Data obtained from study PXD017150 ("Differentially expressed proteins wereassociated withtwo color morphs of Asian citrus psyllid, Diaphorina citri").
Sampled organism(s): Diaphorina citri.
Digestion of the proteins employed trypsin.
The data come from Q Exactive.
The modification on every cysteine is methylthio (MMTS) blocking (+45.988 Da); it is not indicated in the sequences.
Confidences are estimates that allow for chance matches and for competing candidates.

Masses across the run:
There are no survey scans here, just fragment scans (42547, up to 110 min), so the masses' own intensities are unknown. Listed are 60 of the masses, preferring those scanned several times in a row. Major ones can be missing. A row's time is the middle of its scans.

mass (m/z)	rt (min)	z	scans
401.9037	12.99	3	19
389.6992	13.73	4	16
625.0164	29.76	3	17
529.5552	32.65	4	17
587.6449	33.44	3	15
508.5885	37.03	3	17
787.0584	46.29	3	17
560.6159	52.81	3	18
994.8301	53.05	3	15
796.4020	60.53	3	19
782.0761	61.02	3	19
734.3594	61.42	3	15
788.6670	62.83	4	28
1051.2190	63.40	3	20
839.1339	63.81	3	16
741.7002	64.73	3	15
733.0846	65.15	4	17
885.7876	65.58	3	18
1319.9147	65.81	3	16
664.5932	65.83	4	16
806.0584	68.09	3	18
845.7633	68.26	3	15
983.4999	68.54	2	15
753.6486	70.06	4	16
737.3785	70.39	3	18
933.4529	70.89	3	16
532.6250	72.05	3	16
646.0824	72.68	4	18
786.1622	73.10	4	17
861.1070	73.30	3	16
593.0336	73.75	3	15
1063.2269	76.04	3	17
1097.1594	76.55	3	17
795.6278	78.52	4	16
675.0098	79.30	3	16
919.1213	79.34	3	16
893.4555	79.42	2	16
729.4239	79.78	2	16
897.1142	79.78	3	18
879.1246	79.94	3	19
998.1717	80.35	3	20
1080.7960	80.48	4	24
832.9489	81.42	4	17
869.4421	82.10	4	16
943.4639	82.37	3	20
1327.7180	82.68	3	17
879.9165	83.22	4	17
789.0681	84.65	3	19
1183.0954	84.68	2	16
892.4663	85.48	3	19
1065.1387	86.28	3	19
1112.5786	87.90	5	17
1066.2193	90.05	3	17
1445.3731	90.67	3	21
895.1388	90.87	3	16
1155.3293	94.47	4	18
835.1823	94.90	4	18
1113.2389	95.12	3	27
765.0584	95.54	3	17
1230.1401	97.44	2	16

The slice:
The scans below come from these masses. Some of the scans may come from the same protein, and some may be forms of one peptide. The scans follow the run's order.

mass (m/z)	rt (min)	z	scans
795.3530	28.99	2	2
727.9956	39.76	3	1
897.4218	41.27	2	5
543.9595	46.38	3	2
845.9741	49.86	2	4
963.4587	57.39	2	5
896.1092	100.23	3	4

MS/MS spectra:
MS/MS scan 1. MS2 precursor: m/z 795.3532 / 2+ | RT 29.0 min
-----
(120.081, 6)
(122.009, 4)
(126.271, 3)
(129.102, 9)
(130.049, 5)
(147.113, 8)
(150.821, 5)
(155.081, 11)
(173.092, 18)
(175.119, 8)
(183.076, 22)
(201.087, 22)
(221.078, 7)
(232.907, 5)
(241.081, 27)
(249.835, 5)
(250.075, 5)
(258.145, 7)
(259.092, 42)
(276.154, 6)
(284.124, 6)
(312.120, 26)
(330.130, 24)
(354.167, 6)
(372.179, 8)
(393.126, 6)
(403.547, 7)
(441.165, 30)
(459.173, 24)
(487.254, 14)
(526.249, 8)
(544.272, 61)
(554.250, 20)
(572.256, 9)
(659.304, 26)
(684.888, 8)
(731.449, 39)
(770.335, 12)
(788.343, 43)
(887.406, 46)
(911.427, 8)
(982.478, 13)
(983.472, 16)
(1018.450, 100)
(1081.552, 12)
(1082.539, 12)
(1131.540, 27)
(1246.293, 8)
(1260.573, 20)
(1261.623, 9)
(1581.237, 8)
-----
Best match: EAEEIMVEDGPNEK (almost certain)
Protein: Cytochrome c1, heme protein, mitochondrial (LOC103514702, A0A1S4EI60)
Peak assignments:
129.10,y1-H2O
147.11,y1
155.08,internal-GP
173.09,a2
183.08,b2-H2O
201.09,b2
241.08,internal-EE-H2O
258.15,y2-H2O
259.09,internal-EE
276.15,y2
312.12,b3-H2O
330.13,b3
354.17,internal-EEI-H2O
372.18,internal-EEI
441.17,b4-H2O
459.17,b4
487.25,y4
544.27,y5
554.25,b5-H2O
572.26,b5
659.30,y6
770.34,y7-H2O
788.34,y7
887.41,y8
1018.45,y9
1131.54,y10
1260.57,y11

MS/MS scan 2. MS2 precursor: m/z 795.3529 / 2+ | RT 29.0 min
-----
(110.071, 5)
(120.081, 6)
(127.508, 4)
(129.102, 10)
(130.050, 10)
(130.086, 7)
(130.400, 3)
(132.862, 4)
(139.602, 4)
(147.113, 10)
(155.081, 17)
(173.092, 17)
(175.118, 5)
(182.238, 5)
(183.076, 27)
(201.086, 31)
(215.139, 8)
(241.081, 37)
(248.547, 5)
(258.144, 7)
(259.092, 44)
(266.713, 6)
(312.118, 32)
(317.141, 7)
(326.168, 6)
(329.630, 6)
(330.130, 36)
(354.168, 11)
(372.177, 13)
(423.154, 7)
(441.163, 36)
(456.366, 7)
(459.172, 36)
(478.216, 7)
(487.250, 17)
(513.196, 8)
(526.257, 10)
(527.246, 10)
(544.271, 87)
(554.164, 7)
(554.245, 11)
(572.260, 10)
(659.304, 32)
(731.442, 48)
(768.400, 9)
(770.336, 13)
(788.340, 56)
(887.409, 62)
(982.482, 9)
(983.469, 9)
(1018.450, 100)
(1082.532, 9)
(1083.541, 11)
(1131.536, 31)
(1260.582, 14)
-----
The same precursor as scan 1 and at about the same time. The peaks in common include that scan's y4, y5, y6, y7, y8, y9, y10 and y11.
Best match: EAEEIMVEDGPNEK (almost certain)
Protein: Cytochrome c1, heme protein, mitochondrial (LOC103514702, A0A1S4EI60)
Peak assignments:
129.10,y1-H2O
130.09,y1-NH3
147.11,y1
155.08,internal-GP
173.09,a2
183.08,b2-H2O
201.09,b2
241.08,internal-EE-H2O
258.14,y2-H2O
259.09,internal-EE
312.12,b3-H2O
330.13,b3
354.17,internal-EEI-H2O
372.18,internal-EEI
441.16,b4-H2O
459.17,b4
487.25,y4
526.26,y5-H2O
527.25,y5-NH3
544.27,y5
554.25,b5-H2O
572.26,b5
659.30,y6
770.34,y7-H2O
788.34,y7
887.41,y8
1018.45,y9
1131.54,y10
1260.58,y11

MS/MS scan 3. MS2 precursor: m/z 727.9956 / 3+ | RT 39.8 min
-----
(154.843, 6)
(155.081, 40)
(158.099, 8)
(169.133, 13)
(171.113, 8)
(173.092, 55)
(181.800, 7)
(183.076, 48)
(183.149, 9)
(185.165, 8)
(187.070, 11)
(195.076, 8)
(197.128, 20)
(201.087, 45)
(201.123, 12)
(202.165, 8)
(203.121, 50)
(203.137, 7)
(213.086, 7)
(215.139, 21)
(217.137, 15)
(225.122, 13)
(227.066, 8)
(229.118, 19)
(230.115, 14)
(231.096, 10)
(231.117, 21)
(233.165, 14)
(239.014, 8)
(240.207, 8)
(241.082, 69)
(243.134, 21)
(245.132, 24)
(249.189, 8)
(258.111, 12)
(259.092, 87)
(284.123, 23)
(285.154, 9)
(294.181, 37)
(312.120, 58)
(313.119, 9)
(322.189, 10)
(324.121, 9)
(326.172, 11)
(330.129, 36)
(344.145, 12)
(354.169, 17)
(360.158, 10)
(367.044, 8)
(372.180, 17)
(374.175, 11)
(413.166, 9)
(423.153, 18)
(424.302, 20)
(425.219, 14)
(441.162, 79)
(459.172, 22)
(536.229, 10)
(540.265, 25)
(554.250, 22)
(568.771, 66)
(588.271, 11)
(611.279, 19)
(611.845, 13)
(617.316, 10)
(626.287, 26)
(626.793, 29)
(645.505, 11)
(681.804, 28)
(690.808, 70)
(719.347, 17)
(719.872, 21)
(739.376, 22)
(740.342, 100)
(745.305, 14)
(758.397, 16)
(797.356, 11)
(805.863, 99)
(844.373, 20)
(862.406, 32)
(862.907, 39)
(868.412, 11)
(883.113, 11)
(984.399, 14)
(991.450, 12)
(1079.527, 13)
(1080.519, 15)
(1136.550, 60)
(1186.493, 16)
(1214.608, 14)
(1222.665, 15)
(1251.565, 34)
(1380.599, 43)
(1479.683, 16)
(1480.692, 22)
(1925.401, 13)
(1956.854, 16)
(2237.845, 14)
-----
Against scan 1, this peptide measures about 592.27 Da heavier. The peaks in common include that scan's b2, b3 and b4. Shifted by that mass: scan 1's y1 to 739.38 (y6 here), y2 to 868.41 (y7 here), y4 to 1079.53 (y9 here), y5 to 1136.55 (y10 here), y6 to 1251.57 (y11 here).
Best match: EAEEIMVEDGPNEKGEMFK (almost certain)
Protein: Cytochrome c1, heme protein, mitochondrial (LOC103514702, A0A1S4EI60)
Peak assignments:
155.08,internal-GP
173.09,a2
183.08,b2-H2O
187.07,internal-GE
201.09,b2
201.12,internal-VE-CO
203.12,internal-MV-CO
215.14,internal-EI-CO
217.14,internal-IM-CO
225.12,internal-EI-H2O
229.12,internal-VE
231.10,internal-EE-CO
231.12,internal-MV
241.08,internal-EE-H2O
243.13,internal-EI
245.13,internal-IM
259.09,internal-EE
294.18,y2
312.12,b3-H2O
330.13,b3
344.15,internal-VED
360.16,internal-MVE
374.18,internal-EIM
425.22,y3
441.16,b4-H2O
459.17,b4
540.27,y9^2+
554.25,b5-H2O
568.77,y10^2+
611.28,y5
626.29,y11^2+
626.79,y11^2+ M+1
681.80,y12-H2O^2+
690.81,y12^2+
739.38,y6
740.34,y13^2+
797.36,y14-NH3^2+
805.86,y14^2+
862.41,y15^2+
862.91,y15^2+ M+1
868.41,y7
991.45,y17^2+
1079.53,y9
1136.55,y10
1251.57,y11
1380.60,y12
1479.68,y13
1480.69,y13 M+1

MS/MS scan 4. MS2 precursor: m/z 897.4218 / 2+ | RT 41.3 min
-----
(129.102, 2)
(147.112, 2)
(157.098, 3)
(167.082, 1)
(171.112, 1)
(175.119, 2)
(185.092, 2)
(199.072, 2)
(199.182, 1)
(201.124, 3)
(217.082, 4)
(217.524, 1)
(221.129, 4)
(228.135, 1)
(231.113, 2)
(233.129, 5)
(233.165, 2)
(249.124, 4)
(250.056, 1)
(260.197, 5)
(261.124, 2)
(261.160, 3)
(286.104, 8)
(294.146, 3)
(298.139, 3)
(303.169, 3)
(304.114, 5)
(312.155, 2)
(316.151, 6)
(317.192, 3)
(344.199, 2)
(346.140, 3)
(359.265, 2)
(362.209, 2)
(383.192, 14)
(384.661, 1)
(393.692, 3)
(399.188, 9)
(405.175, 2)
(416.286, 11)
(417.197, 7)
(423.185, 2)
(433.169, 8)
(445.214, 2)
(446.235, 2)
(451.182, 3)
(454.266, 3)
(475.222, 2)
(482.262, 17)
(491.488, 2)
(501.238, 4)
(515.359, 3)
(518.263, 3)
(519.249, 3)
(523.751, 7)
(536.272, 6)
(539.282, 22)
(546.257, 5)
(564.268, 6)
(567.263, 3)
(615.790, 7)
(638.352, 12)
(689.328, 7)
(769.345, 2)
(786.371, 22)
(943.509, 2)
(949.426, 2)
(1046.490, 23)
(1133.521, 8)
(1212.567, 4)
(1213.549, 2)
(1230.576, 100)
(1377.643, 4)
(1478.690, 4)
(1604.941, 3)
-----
Best match: LSDTFPSPYPNEEAAR (almost certain)
Protein: Cytochrome c1, heme protein, mitochondrial (LOC103514702, A0A1S4EI60)
Peak assignments:
157.10,internal-PS-CO
167.08,internal-PS-H2O
175.12,y1
185.09,internal-PS
199.07,internal-DT-H2O
201.12,b2
217.08,internal-DT
221.13,internal-TF-CO
231.11,internal-TF-H2O
233.13,internal-PY-CO
249.12,internal-TF
261.12,internal-PY
286.10,internal-SDT-H2O
298.14,b3-H2O
304.11,internal-SDT
316.15,b3
317.19,y3
399.19,b4-H2O
417.20,b4
446.24,y4
451.18,internal-SDTF
475.22,y8^2+
523.75,y9^2+
536.27,a5
546.26,b5-H2O
564.27,b5
567.26,y10^2+
615.79,y11^2+
689.33,y6
769.35,y7-NH3
786.37,y7
949.43,y8
1046.49,y9
1133.52,y10
1212.57,y11-H2O
1213.55,y11-NH3
1230.58,y11
1377.64,y12
1478.69,y13

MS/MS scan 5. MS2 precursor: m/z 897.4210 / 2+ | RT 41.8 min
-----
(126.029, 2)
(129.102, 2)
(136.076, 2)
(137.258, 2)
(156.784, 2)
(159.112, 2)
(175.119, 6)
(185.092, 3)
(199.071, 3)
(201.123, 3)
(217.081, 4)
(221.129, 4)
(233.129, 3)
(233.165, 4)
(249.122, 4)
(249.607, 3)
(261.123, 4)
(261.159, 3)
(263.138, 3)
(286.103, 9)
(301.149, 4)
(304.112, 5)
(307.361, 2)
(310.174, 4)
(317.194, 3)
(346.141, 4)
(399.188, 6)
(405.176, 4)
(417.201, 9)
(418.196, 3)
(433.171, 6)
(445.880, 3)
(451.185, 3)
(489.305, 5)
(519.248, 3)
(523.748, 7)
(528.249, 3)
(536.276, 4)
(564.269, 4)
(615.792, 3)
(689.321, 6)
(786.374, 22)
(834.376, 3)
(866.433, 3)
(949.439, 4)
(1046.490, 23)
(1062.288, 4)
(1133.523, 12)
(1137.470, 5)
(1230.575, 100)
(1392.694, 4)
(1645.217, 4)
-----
The same precursor as scan 4. Recurring here: scan 4's y6, y7, y8, y9, y9^2+, y10, y11 and y11^2+.
Best match: LSDTFPSPYPNEEAAR (almost certain)
Protein: Cytochrome c1, heme protein, mitochondrial (LOC103514702, A0A1S4EI60)
Peak assignments:
136.08,immonium Y
175.12,y1
185.09,internal-PS
199.07,internal-DT-H2O
201.12,b2
217.08,internal-DT
221.13,internal-TF-CO
233.13,internal-PY-CO
249.12,internal-TF
261.12,internal-PY
286.10,internal-SDT-H2O
304.11,internal-SDT
317.19,y3
399.19,b4-H2O
417.20,b4
451.19,internal-SDTF
523.75,y9^2+
564.27,b5
615.79,y11^2+
689.32,y6
786.37,y7
949.44,y8
1046.49,y9
1133.52,y10
1230.58,y11

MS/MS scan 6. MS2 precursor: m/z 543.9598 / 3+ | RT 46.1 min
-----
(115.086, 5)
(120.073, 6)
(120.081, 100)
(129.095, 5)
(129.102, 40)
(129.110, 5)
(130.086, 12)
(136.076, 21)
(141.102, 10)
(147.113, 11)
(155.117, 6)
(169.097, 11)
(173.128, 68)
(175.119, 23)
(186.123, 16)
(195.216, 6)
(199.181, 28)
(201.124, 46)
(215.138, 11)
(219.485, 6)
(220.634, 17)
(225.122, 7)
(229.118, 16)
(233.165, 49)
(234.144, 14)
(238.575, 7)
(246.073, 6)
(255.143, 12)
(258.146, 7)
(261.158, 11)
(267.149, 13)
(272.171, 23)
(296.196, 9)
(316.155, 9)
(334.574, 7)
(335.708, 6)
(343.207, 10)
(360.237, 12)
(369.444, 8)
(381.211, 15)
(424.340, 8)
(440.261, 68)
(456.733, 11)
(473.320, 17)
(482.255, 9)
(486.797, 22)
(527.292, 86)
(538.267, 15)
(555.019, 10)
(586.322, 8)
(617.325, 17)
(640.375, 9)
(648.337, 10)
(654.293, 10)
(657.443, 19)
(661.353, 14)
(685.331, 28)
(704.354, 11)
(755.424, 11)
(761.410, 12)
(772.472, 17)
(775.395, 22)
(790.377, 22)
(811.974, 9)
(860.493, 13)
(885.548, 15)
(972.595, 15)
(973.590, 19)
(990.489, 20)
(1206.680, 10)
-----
Best match: unidentified

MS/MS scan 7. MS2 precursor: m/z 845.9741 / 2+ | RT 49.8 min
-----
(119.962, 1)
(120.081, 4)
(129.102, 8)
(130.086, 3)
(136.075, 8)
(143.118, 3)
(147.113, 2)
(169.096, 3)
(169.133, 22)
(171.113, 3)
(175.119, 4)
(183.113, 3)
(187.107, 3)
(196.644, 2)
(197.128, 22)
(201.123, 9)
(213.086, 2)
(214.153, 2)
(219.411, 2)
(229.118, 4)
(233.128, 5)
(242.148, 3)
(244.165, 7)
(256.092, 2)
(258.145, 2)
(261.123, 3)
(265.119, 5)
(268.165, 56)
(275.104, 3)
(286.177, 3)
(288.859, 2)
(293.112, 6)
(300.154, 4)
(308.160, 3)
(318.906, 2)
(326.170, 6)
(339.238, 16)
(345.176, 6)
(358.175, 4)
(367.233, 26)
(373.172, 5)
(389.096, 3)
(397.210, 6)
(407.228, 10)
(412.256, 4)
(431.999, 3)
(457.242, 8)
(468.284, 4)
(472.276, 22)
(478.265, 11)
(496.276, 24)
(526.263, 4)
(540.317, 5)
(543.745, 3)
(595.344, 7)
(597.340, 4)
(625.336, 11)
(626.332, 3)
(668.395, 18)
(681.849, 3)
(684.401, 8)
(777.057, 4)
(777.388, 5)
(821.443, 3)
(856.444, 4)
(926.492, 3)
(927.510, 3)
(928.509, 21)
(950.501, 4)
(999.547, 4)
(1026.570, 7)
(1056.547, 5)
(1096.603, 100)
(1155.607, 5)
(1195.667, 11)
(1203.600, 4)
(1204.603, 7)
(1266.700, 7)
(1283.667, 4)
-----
Best match: EVPVAVPAPYPVPVEK (almost certain)
Protein: Tetra-peptide repeat homeobox protein 1-like (LOC103521109, A0A3Q0JKU1)
Peak assignments:
129.10,y1-H2O
130.09,y1-NH3
136.08,immonium Y
143.12,internal-VA-CO
147.11,y1
169.10,internal-PA
169.13,internal-VP-CO
171.11,internal-VA
197.13,internal-VP
201.12,a2
229.12,b2
233.13,internal-PY-CO
258.15,y2-H2O
261.12,internal-PY
268.17,internal-PVA
308.16,b3-H2O
326.17,b3
358.18,internal-PYP
367.23,internal-VPVA
407.23,b4-H2O
457.24,internal-PYPV
468.28,a5
472.28,y4
478.27,b5-H2O
496.28,b5
526.26,internal-PAPYP
595.34,b6
625.34,internal-PAPYPV
668.40,y6
928.51,y8
999.55,y9
1096.60,y10
1195.67,y11
1266.70,y12

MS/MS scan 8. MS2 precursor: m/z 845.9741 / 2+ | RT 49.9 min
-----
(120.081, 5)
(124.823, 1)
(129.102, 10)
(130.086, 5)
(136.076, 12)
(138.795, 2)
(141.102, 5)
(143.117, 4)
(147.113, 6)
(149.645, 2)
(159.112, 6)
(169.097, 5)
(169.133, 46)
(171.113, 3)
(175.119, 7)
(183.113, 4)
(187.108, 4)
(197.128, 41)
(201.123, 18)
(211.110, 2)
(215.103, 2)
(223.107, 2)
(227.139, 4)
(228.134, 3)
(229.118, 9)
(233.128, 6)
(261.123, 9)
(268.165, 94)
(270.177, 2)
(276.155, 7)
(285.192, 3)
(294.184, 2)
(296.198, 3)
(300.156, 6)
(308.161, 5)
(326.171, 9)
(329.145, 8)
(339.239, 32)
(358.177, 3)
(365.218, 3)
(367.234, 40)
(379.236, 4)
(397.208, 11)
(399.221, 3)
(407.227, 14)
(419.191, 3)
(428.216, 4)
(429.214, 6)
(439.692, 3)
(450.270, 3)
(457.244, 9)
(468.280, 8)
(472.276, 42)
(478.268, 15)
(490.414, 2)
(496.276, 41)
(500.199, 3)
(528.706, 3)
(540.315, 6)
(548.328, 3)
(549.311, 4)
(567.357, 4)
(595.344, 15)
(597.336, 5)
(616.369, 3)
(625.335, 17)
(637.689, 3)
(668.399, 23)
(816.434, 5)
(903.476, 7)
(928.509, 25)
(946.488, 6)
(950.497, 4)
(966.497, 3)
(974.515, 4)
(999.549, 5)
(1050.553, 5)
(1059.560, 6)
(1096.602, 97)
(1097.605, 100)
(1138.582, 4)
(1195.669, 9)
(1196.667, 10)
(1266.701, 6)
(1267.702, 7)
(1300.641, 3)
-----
The same precursor as scan 7 and at about the same time. Recurring here: scan 7's y1, y4, y6, y8, y9, y10, y11 and y12.
Best match: EVPVAVPAPYPVPVEK (almost certain)
Protein: Tetra-peptide repeat homeobox protein 1-like (LOC103521109, A0A3Q0JKU1)
Peak assignments:
129.10,y1-H2O
130.09,y1-NH3
136.08,immonium Y
147.11,y1
201.12,a2
211.11,b2-H2O
229.12,b2
268.17,internal-PVA
276.16,y2
296.20,internal-VPV
308.16,b3-H2O
326.17,b3
358.18,internal-PYP
365.22,internal-VPAP
367.23,internal-VPVA
407.23,b4-H2O
429.21,internal-PAPY
457.24,internal-PYPV
468.28,a5
472.28,y4
478.27,b5-H2O
496.28,b5
595.34,b6
625.34,internal-PAPYPV
668.40,y6
928.51,y8
999.55,y9
1096.60,y10
1097.61,y10 M+1
1195.67,y11
1196.67,y11 M+1
1266.70,y12
1267.70,y12 M+1

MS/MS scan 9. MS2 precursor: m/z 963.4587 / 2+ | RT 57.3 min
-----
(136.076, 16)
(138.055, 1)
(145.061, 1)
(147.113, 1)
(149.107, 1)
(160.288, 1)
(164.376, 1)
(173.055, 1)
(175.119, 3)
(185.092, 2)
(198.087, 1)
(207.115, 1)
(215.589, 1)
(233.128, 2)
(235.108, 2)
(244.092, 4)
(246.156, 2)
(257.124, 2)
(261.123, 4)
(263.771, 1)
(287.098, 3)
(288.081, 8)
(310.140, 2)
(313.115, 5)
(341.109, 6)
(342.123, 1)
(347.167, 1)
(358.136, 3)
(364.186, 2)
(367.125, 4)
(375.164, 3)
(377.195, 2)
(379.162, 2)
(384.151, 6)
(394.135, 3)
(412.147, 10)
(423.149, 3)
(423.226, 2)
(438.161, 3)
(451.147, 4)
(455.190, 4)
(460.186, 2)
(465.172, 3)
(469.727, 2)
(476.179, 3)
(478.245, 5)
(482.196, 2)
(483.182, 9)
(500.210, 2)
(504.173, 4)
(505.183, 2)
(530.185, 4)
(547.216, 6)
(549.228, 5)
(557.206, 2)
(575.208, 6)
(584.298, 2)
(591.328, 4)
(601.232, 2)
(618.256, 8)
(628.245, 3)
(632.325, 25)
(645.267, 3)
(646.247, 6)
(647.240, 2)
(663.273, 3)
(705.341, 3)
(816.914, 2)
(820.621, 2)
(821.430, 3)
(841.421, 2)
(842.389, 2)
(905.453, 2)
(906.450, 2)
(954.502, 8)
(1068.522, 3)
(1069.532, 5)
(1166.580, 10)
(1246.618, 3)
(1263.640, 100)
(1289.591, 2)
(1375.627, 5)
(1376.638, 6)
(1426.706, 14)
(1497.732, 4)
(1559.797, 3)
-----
Best match: AANN[+0.9840]GAYPPDLSYITMAR (highly likely)
Protein: Cytochrome c1, heme protein, mitochondrial (LOC103514702, A0A1S4EI60)
Peak assignments:
136.08,immonium Y
145.06,internal-N[+0.9840]G-CO
173.06,internal-N[+0.9840]G
175.12,y1
207.12,internal-AY-CO
233.13,internal-YP-CO
235.11,internal-AY
244.09,internal-N[+0.9840]GA
246.16,y2
257.12,b3
261.12,internal-YP
287.10,internal-NN[+0.9840]G
310.14,internal-PPD
358.14,internal-ANN[+0.9840]G
364.19,internal-LSY
377.20,y3
412.15,b5-NH3
423.23,internal-PPDL
478.25,y4
482.20,b6-H2O
483.18,b6-NH3
500.21,b6
591.33,y5
632.33,y11^2+
645.27,b7-H2O
646.25,b7-NH3
663.27,b7
705.34,y12-NH3^2+
841.42,y7
954.50,y8
1069.53,y9
1166.58,y10
1246.62,y11-NH3
1263.64,y11
1426.71,y12
1497.73,y13

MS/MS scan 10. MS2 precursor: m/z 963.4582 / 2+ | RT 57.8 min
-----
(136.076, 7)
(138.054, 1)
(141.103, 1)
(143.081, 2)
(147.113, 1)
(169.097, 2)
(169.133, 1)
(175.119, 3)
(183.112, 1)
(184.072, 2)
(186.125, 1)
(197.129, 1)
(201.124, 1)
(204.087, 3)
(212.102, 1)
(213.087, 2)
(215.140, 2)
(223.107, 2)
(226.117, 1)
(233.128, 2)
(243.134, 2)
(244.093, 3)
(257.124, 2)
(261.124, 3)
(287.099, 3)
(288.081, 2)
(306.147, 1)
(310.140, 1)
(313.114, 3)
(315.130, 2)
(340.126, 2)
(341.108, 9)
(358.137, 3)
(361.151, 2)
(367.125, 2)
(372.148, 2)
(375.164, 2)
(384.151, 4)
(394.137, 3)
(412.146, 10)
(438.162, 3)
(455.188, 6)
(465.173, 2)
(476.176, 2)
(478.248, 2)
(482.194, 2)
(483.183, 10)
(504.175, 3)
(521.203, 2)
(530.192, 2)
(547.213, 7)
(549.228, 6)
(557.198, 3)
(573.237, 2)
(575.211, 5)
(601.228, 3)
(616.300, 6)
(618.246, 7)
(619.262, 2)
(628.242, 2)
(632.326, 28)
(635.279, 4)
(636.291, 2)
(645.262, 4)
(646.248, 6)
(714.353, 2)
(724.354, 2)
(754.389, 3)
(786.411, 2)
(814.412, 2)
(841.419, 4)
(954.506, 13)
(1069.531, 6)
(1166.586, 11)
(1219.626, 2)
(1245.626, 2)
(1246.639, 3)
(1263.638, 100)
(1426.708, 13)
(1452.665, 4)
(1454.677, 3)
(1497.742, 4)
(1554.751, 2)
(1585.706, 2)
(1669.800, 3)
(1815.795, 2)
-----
The same precursor as scan 9. Recurring here: scan 9's y7, y8, y9, y10, y11, y11^2+, y12 and y13.
Best match: AANN[+0.9840]GAYPPDLSYITMAR (highly likely)
Protein: Cytochrome c1, heme protein, mitochondrial (LOC103514702, A0A1S4EI60)
Peak assignments:
136.08,immonium Y
143.08,b2
175.12,y1
183.11,internal-LS-H2O
197.13,internal-IT-H2O
201.12,internal-LS
213.09,internal-PD
215.14,internal-IT
233.13,internal-YP-CO
244.09,internal-N[+0.9840]GA
257.12,b3
261.12,internal-YP
287.10,internal-NN[+0.9840]G
310.14,internal-PPD
358.14,internal-ANN[+0.9840]G
372.15,b4
412.15,b5-NH3
478.25,y4
482.19,b6-H2O
483.18,b6-NH3
632.33,y11^2+
645.26,b7-H2O
646.25,b7-NH3
754.39,y6
841.42,y7
954.51,y8
1069.53,y9
1166.59,y10
1245.63,y11-H2O
1246.64,y11-H2O M+1
1263.64,y11
1426.71,y12
1497.74,y13
1554.75,y14
1669.80,y15

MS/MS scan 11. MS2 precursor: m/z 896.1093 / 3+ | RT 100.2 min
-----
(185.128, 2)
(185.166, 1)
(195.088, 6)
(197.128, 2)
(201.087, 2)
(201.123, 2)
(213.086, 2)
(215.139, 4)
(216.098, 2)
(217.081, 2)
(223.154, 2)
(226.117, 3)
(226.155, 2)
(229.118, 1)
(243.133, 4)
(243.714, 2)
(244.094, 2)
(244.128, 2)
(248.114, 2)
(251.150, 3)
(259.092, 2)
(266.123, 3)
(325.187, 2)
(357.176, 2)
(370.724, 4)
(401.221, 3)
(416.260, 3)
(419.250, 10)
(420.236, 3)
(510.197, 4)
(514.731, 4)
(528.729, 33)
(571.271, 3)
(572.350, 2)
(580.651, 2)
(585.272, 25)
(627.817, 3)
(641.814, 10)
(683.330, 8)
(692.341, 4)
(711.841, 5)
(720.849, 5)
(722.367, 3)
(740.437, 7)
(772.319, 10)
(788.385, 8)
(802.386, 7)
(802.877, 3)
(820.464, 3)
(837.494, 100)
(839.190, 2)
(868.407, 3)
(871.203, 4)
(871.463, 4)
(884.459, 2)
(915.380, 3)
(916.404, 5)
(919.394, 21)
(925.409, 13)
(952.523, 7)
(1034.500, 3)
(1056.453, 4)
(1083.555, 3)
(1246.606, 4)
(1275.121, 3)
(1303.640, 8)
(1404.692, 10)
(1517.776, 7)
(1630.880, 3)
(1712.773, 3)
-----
Best match: HGAEDYVFHLLTGYMDPPAGVQIR (almost certain)
Protein: Cytochrome c1, heme protein, mitochondrial (LOC103514702, A0A1S4EI60)
Peak assignments:
195.09,b2
197.13,internal-LT-H2O
201.09,internal-AE
213.09,internal-DP
215.14,internal-LT
223.15,internal-HL-CO
226.12,internal-PAG
248.11,b3-H2O
251.15,internal-HL
266.12,b3
325.19,internal-PAGV
370.72,y7^2+
416.26,y3
419.25,y8^2+
510.20,b5
528.73,b9^2+
572.35,y5
585.27,b10^2+
641.81,b11^2+
683.33,b12-H2O^2+
692.34,b12^2+
711.84,b13-H2O^2+
720.85,b13^2+
740.44,y7
772.32,b7
802.39,b14^2+
820.46,y8-NH3
837.49,y8
884.46,y16^2+
916.40,b16-H2O^2+
919.39,b8
925.41,b16^2+
952.52,y9
1056.45,b9
1083.56,y10
1246.61,y11
1275.12,y23^2+
1303.64,y12
1404.69,y13
1517.78,y14
1630.88,y15

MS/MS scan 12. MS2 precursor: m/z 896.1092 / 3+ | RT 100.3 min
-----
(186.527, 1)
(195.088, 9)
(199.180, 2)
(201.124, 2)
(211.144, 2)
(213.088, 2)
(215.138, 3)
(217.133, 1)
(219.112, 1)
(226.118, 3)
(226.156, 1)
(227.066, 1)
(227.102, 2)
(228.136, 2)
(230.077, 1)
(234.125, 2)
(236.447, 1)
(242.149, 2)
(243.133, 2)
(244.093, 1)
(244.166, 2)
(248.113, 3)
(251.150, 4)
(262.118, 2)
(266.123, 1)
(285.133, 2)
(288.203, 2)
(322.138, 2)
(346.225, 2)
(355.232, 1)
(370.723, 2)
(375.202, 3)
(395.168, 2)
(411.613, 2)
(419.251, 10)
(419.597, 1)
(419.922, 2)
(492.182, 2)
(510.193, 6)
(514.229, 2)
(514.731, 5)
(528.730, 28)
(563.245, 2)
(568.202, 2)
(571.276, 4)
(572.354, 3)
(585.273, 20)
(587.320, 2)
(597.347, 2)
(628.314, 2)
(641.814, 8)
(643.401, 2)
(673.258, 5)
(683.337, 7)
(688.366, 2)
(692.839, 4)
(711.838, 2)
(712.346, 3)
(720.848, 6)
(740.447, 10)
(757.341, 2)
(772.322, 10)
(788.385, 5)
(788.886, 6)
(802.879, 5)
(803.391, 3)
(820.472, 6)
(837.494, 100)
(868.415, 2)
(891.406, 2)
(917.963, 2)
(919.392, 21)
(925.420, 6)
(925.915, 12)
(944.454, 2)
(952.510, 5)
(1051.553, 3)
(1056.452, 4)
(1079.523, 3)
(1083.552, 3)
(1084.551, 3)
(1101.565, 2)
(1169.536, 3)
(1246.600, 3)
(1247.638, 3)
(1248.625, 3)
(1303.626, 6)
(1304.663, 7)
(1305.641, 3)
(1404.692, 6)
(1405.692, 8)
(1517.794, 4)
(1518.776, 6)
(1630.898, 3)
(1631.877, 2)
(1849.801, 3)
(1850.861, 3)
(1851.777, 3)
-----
The same precursor as scan 11 and at about the same time. Shared peaks include scan 11's y7^2+, y8, y8^2+, y9, y10, y12, y13 and y14.
Best match: HGAEDYVFHLLTGYMDPPAGVQIR (almost certain)
Protein: Cytochrome c1, heme protein, mitochondrial (LOC103514702, A0A1S4EI60)
Peak assignments:
195.09,b2
213.09,internal-DP
215.14,internal-LT
226.12,internal-PAG
228.14,internal-VQ
242.15,internal-QI
248.11,b3-H2O
251.15,internal-HL
266.12,b3
285.13,internal-FH
288.20,y2
322.14,internal-TGY
370.72,y7^2+
395.17,b4
419.25,y8^2+
492.18,b5-H2O
510.19,b5
528.73,b9^2+
572.35,y5
585.27,b10^2+
641.81,b11^2+
673.26,b6
683.34,b12-H2O^2+
711.84,b13-H2O^2+
712.35,b13-H2O^2+ M+1
720.85,b13^2+
740.45,y7
772.32,b7
820.47,y8-NH3
837.49,y8
919.39,b8
925.42,b16^2+
925.92,b16^2+ M+1
952.51,y9
1056.45,b9
1083.55,y10
1084.55,y10 M+1
1169.54,b10
1303.63,y12
1404.69,y13
1405.69,y13 M+1
1517.79,y14
1849.80,b16

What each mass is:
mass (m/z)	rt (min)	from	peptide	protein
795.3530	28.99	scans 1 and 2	EAEEIMVEDGPNEK	Cytochrome c1, heme protein, mitochondrial (A0A1S4EI60)
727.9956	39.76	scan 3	EAEEIMVEDGPNEKGEMFK	Cytochrome c1, heme protein, mitochondrial (A0A1S4EI60)
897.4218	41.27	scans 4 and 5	LSDTFPSPYPNEEAAR	Cytochrome c1, heme protein, mitochondrial (A0A1S4EI60)
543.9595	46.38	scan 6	no label	-
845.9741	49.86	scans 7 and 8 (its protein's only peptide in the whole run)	EVPVAVPAPYPVPVEK	Tetra-peptide repeat homeobox protein 1-like (A0A3Q0JKU1) (rests on one peptide)
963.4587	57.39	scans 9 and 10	AANN[+0.9840]GAYPPDLSYITMAR	Cytochrome c1, heme protein, mitochondrial (A0A1S4EI60)
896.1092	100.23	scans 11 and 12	HGAEDYVFHLLTGYMDPPAGVQIR	Cytochrome c1, heme protein, mitochondrial (A0A1S4EI60)

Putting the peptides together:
- Scans 1, 2, 3, 4, 5, 9, 10, 11 and 12: 5 peptides of Cytochrome c1, heme protein, mitochondrial (LOC103514702, A0A1S4EI60). These scans cover residues 109-127 and 132-189 of its 289 residues.